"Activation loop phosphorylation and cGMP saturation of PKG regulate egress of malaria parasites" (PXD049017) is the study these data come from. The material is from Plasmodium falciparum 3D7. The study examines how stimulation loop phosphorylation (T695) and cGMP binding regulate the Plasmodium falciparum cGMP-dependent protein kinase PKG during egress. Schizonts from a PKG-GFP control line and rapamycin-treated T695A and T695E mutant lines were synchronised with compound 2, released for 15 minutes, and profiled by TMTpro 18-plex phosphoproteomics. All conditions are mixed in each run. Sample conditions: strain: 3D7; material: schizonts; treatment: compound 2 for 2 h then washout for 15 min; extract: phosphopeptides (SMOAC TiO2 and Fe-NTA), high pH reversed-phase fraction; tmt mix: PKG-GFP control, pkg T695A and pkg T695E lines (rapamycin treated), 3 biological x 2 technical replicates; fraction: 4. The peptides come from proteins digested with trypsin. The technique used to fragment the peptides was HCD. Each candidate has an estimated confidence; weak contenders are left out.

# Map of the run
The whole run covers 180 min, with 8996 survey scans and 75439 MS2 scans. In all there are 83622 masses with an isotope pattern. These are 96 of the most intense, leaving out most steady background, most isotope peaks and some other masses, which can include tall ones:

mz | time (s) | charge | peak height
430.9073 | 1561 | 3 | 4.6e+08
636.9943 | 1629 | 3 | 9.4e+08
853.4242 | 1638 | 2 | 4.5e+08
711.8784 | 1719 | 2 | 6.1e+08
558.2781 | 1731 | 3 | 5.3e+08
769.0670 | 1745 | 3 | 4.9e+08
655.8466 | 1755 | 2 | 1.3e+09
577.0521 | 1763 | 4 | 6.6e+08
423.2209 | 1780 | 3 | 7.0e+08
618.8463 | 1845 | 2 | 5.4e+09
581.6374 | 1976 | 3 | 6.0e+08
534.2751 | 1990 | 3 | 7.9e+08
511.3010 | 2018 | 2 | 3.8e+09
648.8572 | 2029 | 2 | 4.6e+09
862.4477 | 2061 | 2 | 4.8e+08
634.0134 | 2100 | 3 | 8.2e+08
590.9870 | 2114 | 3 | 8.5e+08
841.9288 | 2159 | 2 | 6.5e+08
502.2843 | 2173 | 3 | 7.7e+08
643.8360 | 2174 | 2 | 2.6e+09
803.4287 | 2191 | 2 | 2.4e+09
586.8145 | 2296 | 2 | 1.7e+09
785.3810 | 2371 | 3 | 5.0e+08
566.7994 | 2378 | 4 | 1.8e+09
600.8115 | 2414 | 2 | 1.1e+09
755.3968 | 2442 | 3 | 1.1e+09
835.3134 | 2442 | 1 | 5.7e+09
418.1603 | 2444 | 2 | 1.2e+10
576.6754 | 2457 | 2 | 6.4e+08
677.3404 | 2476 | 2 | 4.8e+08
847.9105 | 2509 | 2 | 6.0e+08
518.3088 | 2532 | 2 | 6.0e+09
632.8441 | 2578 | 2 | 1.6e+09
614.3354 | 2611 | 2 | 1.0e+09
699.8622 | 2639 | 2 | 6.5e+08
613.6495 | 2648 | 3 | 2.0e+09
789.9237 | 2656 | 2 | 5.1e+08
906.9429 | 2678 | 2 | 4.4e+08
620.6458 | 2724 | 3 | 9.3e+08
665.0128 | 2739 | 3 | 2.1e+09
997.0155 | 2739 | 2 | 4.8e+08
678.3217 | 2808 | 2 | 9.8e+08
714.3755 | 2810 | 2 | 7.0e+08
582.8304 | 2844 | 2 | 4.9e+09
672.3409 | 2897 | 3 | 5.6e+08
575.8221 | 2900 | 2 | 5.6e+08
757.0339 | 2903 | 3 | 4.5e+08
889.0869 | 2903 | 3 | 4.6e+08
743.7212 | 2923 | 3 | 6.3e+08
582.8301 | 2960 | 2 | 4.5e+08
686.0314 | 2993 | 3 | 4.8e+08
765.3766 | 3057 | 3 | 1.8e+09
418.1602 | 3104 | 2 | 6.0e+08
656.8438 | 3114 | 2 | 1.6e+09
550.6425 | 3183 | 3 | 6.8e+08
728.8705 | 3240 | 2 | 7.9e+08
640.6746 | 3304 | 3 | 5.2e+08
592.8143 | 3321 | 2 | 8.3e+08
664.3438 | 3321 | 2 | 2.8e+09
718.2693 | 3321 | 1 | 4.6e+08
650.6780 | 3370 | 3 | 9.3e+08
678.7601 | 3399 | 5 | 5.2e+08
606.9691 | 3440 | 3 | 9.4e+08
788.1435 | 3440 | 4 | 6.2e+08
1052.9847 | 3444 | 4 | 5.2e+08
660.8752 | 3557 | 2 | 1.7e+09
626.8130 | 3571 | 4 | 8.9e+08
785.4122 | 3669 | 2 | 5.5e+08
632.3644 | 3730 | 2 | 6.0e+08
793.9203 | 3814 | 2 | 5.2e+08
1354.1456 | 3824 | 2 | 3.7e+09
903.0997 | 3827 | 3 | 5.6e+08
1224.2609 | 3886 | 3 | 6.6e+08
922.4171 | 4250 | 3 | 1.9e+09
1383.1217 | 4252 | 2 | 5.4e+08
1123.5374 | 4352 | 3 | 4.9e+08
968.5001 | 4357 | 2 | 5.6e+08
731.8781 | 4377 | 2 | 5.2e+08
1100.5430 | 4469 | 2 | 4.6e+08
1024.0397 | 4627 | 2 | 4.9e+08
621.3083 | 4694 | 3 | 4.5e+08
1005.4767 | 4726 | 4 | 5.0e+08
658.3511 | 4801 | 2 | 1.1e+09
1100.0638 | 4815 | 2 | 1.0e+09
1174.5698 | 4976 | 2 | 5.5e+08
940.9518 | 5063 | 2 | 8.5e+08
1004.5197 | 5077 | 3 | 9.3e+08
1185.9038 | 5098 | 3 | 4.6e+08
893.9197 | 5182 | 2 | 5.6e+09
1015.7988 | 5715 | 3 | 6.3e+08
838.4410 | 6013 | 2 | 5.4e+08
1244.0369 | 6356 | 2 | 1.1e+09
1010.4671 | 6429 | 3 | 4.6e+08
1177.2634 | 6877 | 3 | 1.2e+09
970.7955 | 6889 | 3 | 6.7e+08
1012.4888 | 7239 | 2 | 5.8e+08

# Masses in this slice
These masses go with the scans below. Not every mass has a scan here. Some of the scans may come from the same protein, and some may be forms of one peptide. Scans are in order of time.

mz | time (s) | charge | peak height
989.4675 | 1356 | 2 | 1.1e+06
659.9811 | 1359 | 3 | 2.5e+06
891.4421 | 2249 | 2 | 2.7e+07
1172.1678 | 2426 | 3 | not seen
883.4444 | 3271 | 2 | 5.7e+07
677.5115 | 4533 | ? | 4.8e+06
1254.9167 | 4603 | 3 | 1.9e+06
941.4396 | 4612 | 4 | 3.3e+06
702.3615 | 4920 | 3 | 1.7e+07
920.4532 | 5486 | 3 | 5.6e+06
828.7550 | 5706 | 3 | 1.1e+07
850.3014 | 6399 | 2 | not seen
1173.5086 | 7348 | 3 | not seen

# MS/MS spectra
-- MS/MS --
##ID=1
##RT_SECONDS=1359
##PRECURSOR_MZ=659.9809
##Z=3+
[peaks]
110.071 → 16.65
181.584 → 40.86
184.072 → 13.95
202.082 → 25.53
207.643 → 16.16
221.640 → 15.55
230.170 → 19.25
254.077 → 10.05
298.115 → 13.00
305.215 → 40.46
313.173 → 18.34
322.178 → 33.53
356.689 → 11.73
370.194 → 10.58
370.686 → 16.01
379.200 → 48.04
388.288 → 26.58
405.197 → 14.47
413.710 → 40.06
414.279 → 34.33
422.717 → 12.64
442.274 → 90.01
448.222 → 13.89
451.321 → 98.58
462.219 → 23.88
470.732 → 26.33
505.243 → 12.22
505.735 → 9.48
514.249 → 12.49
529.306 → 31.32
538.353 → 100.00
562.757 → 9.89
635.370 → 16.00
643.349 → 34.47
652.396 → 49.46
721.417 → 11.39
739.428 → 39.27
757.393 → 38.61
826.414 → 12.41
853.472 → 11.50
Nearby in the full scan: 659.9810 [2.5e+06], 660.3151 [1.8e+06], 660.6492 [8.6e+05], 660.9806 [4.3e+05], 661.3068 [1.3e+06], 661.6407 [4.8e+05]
First choice: [TMTpro]-HSNNS[Phospho]NSNSNSK[TMTpro]
Confidence: 0.85
Competing matches: [TMTpro]-HSNNSNS[Phospho]NSNSK[TMTpro] 0.10
Source protein: Oocyst rupture protein 2, putative (PF3D7_1439500, Q8IL74)
Ions assigned (top candidate): 110.07 immonium H, 184.07 int. SN-H2O, 202.08 int. SN, 221.64 b1²⁺, 305.22 cleaved tag, 313.17 b3-H2O²⁺, 322.18 b3²⁺, 370.19 b4-H2O²⁺, 370.69 b4-NH3²⁺, 379.20 b4²⁺, 413.71 b5-H3PO4²⁺, 414.28 a1, 442.27 b1, 451.32 y1, 470.73 b6-H3PO4²⁺, 514.25 b7-H3PO4²⁺, 529.31 b2, 538.35 y2, 635.37 y3-NH3, 643.35 b3, 652.40 y3, 721.42 y4-H2O, 739.43 y4, 757.39 b4, 826.41 b5-H3PO4, 853.47 y5

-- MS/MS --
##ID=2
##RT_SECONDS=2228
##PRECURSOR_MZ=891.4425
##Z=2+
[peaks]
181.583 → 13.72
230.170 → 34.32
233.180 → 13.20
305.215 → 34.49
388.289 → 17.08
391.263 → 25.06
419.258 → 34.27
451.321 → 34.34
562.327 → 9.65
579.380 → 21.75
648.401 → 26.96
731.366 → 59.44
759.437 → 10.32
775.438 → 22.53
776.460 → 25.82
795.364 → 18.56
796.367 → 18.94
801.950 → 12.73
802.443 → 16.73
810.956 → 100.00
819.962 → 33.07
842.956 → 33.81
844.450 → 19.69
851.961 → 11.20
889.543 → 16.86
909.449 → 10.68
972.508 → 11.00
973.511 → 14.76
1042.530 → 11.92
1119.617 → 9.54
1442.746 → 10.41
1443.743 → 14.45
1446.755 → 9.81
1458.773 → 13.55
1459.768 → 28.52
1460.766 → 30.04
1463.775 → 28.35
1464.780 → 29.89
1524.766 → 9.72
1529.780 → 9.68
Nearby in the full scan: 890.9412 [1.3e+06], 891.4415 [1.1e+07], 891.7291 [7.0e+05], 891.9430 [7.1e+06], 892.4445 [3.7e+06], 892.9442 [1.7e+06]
First choice: [TMTpro]-NM[Oxidation]NDIQS[Phospho]QK[TMTpro]
Confidence: 0.99
Source protein: Oocyst rupture protein 2, putative (PF3D7_1439500, Q8IL74)
Ions assigned: 305.22 cleaved tag, 391.26 a1, 419.26 b1, 451.32 y1, 579.38 y2, 648.40 y3-H3PO4, 731.37 b4-CH4SO, 776.46 y4-H3PO4, 795.36 b4, 796.37 b4 M+1, 844.45 b5-CH4SO, 889.54 y5-H3PO4, 972.51 b6-CH4SO

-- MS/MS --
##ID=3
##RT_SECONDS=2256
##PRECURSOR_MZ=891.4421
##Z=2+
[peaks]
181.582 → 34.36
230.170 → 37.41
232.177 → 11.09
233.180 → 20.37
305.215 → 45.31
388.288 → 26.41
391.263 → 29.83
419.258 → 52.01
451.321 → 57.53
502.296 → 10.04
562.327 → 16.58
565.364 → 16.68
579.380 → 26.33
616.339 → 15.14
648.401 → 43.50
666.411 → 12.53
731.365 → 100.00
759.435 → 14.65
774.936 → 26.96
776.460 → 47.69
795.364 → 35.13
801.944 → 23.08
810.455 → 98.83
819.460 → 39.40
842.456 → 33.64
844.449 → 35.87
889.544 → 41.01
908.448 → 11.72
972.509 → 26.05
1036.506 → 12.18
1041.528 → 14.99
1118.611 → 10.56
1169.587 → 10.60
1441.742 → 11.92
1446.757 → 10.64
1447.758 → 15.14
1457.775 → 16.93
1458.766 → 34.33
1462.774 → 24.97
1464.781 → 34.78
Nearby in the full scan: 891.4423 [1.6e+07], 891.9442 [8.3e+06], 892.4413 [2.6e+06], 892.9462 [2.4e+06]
The same precursor as scan 2 and at about the same time. Shared peaks include that scan's b1, b4, y1 and y2.
First choice: [TMTpro]-NM[Oxidation]NDIQS[Phospho]QK[TMTpro]
Confidence: 0.99
Source protein: Oocyst rupture protein 2, putative (PF3D7_1439500, Q8IL74)
Ions assigned: 305.22 cleaved tag, 391.26 a1, 419.26 b1, 451.32 y1, 502.30 b2-CH4SO, 579.38 y2, 616.34 b3-CH4SO, 648.40 y3-H3PO4, 731.37 b4-CH4SO, 776.46 y4-H3PO4, 795.36 b4, 842.46 parent-H3PO4²⁺, 844.45 b5-CH4SO, 889.54 y5-H3PO4, 908.45 b5, 972.51 b6-CH4SO, 1036.51 b6, 1118.61 y7-H3PO4

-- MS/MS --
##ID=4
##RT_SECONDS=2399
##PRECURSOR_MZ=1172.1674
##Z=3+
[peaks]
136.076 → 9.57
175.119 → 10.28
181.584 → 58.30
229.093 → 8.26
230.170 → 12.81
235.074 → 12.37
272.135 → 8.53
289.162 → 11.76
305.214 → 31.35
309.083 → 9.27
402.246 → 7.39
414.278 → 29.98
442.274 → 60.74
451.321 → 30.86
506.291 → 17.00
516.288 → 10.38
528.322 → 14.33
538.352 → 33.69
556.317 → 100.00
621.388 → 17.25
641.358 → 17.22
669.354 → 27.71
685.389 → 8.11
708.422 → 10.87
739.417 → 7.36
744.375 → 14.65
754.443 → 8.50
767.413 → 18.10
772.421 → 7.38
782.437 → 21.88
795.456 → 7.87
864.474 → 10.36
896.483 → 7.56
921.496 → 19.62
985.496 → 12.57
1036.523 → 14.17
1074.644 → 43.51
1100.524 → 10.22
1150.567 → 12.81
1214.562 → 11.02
First choice: unknown

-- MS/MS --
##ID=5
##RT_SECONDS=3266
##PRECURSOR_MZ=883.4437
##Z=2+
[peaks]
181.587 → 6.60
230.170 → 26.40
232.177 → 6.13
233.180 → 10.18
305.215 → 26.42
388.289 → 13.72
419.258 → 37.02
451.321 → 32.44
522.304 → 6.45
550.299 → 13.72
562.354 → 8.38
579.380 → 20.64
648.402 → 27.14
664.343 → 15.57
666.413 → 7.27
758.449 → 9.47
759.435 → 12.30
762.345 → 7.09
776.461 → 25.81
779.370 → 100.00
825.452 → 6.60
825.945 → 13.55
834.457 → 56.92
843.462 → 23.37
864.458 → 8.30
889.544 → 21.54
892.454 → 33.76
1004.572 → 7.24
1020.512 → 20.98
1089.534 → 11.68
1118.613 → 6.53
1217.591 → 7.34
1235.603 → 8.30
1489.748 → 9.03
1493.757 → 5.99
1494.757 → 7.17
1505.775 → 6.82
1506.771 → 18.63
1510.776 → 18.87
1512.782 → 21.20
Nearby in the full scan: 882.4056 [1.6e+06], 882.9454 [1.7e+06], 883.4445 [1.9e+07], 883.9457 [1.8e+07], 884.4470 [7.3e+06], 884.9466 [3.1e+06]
Relative to scan 3, the neutral mass is about 16.00 Da lighter. Recurring here: scan 3's b1, y1 and y2. Shifted by that mass: that scan's b4 to 779.37, b5 to 892.45, b6 to 1020.51.
First choice: [TMTpro]-NMNDIQS[Phospho]QK[TMTpro]
Confidence: 0.99
Source protein: Oocyst rupture protein 2, putative (PF3D7_1439500, Q8IL74)
Ions assigned: 305.22 cleaved tag, 419.26 b1, 451.32 y1, 522.30 a2, 550.30 b2, 562.35 y2-NH3, 579.38 y2, 648.40 y3-H3PO4, 664.34 b3, 762.35 b4-NH3, 776.46 y4-H3PO4, 779.37 b4, 834.46 parent-H3PO4²⁺, 864.46 a5, 889.54 y5-H3PO4, 892.45 b5, 1004.57 y6-H3PO4, 1020.51 b6, 1089.53 b7-H3PO4, 1118.61 y7-H3PO4, 1217.59 b8-H3PO4

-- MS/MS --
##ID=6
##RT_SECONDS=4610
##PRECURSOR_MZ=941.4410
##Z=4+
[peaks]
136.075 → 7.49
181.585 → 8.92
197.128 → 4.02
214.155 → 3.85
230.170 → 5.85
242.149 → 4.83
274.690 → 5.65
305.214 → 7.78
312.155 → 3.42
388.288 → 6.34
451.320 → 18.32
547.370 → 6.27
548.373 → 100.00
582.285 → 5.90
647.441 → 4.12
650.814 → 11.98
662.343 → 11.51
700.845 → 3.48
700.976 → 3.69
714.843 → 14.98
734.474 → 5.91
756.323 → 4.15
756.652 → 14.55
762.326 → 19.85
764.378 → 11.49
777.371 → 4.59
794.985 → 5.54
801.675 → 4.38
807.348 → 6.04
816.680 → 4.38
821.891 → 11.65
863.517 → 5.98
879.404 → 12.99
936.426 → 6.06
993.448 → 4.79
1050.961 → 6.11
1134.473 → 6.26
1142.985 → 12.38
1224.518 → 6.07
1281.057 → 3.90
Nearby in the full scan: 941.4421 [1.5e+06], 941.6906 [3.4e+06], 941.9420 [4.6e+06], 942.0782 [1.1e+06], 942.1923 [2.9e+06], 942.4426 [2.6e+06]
First choice: [TMTpro]-NQDDRTEHQVDDNNDS[Phospho]DYLQIESVPK[TMTpro]
Confidence: 0.98
Source protein: Potassium channel K1 (K1, Q8I5E6)
Ions assigned: 136.08 immonium Y, 197.13 int. VP, 214.16 int. LQ-CO, 242.15 int. LQ, 274.69 y2²⁺, 305.21 cleaved tag, 451.32 y1, 548.37 y2, 582.29 b7²⁺, 647.44 y3, 650.81 b8²⁺, 662.34 b3, 700.98 b15³⁺, 714.84 b9²⁺, 734.47 y4, 764.38 b10²⁺, 777.37 b4, 794.99 b17³⁺, 821.89 b11²⁺, 863.52 y5, 879.40 b12²⁺, 936.43 b13²⁺, 993.45 b14²⁺, 1050.96 b15²⁺, 1142.99 b17-H3PO4²⁺, 1224.52 b18-H3PO4²⁺, 1281.06 b19-H3PO4²⁺

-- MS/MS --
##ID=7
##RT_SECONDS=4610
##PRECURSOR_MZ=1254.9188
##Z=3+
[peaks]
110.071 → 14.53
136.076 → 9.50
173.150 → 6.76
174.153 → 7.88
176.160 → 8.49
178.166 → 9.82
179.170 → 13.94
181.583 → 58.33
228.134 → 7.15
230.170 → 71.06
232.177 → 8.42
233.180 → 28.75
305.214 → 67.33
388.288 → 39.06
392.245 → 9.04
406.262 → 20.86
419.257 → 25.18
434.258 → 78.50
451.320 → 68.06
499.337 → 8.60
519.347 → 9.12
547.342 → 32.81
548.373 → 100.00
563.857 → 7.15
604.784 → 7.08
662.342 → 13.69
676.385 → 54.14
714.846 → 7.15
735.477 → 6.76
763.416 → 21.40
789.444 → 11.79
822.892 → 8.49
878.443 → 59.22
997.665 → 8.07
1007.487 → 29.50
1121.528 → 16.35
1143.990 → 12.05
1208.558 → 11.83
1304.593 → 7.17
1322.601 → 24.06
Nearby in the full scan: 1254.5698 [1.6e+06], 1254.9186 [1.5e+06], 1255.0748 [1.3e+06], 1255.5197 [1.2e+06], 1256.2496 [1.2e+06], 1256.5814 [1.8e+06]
First choice: [TMTpro]-NQDDRTEHQVDDNNDS[Phospho]DYLQIESVPK[TMTpro]
Confidence: 0.25
Competing matches: [TMTpro]-NQDDRTEHQVDDNNDSDYLQIES[Phospho]VPK[TMTpro] 0.20; [TMTpro]-NQDDRTEHQVDDNNDSDY[Phospho]LQIESVPK[TMTpro] 0.10; something else 0.45
Source protein: Potassium channel K1 (K1, Q8I5E6), if the peptide is right
Ions assigned (top candidate): 110.07 immonium H, 136.08 immonium Y, 305.21 cleaved tag, 419.26 b1, 451.32 y1, 548.37 y2, 662.34 b3, 714.85 b9²⁺

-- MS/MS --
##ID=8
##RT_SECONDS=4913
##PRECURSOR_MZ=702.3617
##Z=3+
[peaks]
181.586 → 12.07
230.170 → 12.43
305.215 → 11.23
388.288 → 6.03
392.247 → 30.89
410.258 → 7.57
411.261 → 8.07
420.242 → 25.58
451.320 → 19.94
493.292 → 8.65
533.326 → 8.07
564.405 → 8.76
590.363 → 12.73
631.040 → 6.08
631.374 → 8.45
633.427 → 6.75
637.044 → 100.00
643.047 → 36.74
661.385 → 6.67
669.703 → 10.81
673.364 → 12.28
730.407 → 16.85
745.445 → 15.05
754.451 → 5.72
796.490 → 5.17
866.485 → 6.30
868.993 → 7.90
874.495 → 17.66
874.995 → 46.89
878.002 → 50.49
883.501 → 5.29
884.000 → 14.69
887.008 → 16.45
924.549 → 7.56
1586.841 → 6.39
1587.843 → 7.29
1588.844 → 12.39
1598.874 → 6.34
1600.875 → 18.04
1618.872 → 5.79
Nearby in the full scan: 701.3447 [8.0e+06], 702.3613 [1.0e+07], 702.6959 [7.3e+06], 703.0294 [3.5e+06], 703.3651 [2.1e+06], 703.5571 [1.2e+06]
First choice: [TMTpro]-DIQS[Phospho]VRGAYS[Phospho]IK[TMTpro]
Confidence: 0.99
Source protein: Chromatin assembly factor 1 subunit B, putative (PF3D7_1329300, Q8IE52)
Ions assigned: 305.22 cleaved tag, 392.25 a1, 420.24 b1, 451.32 y1, 493.29 b6-H3PO4²⁺, 533.33 b2, 564.41 y2, 590.36 y8-H3PO4²⁺, 633.43 y3-H3PO4, 661.39 b3, 669.70 parent-H3PO4³⁺, 730.41 b4-H3PO4, 796.49 y4-H3PO4, 924.55 y6-H3PO4

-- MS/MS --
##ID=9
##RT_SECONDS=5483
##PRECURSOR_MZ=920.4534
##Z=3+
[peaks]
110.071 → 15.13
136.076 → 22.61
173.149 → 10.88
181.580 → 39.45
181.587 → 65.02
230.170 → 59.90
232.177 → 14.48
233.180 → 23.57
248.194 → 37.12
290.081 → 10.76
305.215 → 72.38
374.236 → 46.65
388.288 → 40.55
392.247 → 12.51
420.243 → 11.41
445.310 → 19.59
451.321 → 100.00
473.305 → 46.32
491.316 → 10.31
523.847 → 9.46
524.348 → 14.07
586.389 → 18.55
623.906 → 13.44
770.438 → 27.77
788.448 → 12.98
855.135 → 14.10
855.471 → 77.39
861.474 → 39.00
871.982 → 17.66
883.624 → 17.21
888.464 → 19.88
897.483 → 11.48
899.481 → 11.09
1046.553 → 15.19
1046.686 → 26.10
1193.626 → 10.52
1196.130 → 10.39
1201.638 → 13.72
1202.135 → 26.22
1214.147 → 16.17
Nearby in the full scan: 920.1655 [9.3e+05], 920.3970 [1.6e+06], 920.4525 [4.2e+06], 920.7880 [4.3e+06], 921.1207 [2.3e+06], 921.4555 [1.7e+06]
First choice: [TMTpro]-S[Phospho]VIS[Phospho]DEC[Carbamidomethyl]EESIYK[TMTpro]K[TMTpro]
Confidence: 0.75
Competing matches: [TMTpro]-SVIS[Phospho]DEC[Carbamidomethyl]EES[Phospho]IYK[TMTpro]K[TMTpro] 0.15; [TMTpro]-S[Phospho]VISDEC[Carbamidomethyl]EES[Phospho]IYK[TMTpro]K[TMTpro] 0.10
Source protein: GPN-loop GTPase 3 (PF3D7_1349800, Q8IDK1)
Ions assigned (top candidate): 136.08 immonium Y, 305.22 cleaved tag, 451.32 y1, 473.31 b2-H3PO4, 523.85 y3²⁺, 586.39 b3-H3PO4, 623.91 y5²⁺, 883.62 y2, 897.48 y9²⁺, 1046.69 y3

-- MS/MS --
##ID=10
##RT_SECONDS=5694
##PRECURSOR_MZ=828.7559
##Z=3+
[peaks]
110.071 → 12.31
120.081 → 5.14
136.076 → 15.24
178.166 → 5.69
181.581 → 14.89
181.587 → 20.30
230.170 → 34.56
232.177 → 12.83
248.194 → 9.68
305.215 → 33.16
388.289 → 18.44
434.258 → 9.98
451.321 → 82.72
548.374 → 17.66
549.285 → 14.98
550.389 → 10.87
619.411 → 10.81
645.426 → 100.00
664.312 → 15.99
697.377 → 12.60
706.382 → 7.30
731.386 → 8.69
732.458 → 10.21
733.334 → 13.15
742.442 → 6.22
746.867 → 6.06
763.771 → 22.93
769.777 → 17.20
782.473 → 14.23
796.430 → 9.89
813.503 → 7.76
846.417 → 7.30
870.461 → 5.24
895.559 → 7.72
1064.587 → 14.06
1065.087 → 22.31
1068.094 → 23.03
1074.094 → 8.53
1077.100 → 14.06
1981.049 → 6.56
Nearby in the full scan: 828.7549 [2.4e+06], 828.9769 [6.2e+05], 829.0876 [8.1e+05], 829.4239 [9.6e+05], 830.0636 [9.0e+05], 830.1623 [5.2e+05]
First choice: [TMTpro]-EDDS[Phospho]IK[TMTpro]DIYS[Phospho]VK[TMTpro]
Confidence: 0.99
Source protein: Chromatin assembly factor 1 subunit B, putative (PF3D7_1329300, Q8IE52)
Ions assigned: 136.08 immonium Y, 305.22 cleaved tag, 434.26 b1, 451.32 y1, 549.29 b2, 550.39 y2, 619.41 y3-H3PO4, 664.31 b3, 697.38 b7-H3PO4²⁺, 733.33 b4-H3PO4, 782.47 y4-H3PO4, 846.42 b5-H3PO4, 895.56 y5-H3PO4

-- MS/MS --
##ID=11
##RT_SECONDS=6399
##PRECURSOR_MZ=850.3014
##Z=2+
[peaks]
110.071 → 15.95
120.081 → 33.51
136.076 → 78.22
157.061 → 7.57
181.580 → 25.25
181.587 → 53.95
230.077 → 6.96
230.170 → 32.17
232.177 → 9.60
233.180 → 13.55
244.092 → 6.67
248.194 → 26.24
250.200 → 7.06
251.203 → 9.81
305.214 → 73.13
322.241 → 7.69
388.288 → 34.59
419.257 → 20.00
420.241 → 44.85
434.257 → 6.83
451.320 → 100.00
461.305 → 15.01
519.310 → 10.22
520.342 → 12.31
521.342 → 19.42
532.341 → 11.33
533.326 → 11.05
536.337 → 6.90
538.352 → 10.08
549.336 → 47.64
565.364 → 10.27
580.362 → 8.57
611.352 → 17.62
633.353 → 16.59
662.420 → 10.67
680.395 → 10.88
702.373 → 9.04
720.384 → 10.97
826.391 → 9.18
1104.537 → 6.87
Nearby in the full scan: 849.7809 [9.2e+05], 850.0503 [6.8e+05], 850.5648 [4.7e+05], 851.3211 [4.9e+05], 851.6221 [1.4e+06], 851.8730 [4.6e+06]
First choice: no peptide assigned

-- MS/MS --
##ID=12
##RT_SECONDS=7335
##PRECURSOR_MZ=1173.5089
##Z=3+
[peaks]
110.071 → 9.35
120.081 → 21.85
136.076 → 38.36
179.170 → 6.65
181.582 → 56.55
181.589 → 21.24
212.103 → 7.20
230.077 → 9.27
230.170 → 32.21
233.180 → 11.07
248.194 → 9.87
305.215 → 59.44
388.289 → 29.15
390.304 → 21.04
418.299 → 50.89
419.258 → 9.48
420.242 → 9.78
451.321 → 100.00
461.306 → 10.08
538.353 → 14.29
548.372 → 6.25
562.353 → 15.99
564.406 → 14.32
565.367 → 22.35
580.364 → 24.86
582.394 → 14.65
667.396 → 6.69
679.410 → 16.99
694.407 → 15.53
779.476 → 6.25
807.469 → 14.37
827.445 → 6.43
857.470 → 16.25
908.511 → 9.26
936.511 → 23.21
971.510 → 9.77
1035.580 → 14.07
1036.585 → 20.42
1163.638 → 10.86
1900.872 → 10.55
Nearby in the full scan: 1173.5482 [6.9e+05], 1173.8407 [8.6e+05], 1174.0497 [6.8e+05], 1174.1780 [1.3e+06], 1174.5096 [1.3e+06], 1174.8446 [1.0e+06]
First choice: not identified

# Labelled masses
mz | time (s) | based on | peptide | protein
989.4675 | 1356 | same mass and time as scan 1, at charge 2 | [TMTpro]-HSNNS[Phospho]NSNSNSK[TMTpro] (site uncertain) | Oocyst rupture protein 2, putative (Q8IL74)
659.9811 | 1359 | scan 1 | [TMTpro]-HSNNS[Phospho]NSNSNSK[TMTpro] (site uncertain) | Oocyst rupture protein 2, putative (Q8IL74)
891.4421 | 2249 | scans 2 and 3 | [TMTpro]-NM[Oxidation]NDIQS[Phospho]QK[TMTpro] | Oocyst rupture protein 2, putative (Q8IL74)
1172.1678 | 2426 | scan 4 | not assigned | -
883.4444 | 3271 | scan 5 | [TMTpro]-NMNDIQS[Phospho]QK[TMTpro] | Oocyst rupture protein 2, putative (Q8IL74)
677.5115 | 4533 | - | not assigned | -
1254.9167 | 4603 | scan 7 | [TMTpro]-NQDDRTEHQVDDNNDS[Phospho]DYLQIESVPK[TMTpro] (only a guess) | K1, if the peptide is right
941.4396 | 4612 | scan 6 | [TMTpro]-NQDDRTEHQVDDNNDS[Phospho]DYLQIESVPK[TMTpro] | K1
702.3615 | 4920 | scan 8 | [TMTpro]-DIQS[Phospho]VRGAYS[Phospho]IK[TMTpro] | Chromatin assembly factor 1 subunit B, putative (Q8IE52)
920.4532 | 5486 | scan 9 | [TMTpro]-S[Phospho]VIS[Phospho]DEC[Carbamidomethyl]EESIYK[TMTpro]K[TMTpro] (site uncertain) | GPN-loop GTPase 3 (Q8IDK1)
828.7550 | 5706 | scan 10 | [TMTpro]-EDDS[Phospho]IK[TMTpro]DIYS[Phospho]VK[TMTpro] | Chromatin assembly factor 1 subunit B, putative (Q8IE52)
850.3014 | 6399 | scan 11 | not assigned | -
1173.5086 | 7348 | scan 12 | not assigned | -

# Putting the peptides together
- Scans 1, 2, 3 and 5: 2 peptides of Oocyst rupture protein 2, putative (PF3D7_1439500, Q8IL74). These scans cover residues 528-536 and 737-748 of its 1074 residues.
- Scans 8 and 10: 2 peptides of Chromatin assembly factor 1 subunit B, putative (PF3D7_1329300, Q8IE52). These scans cover residues 239-250 and 275-286 of its 582 residues.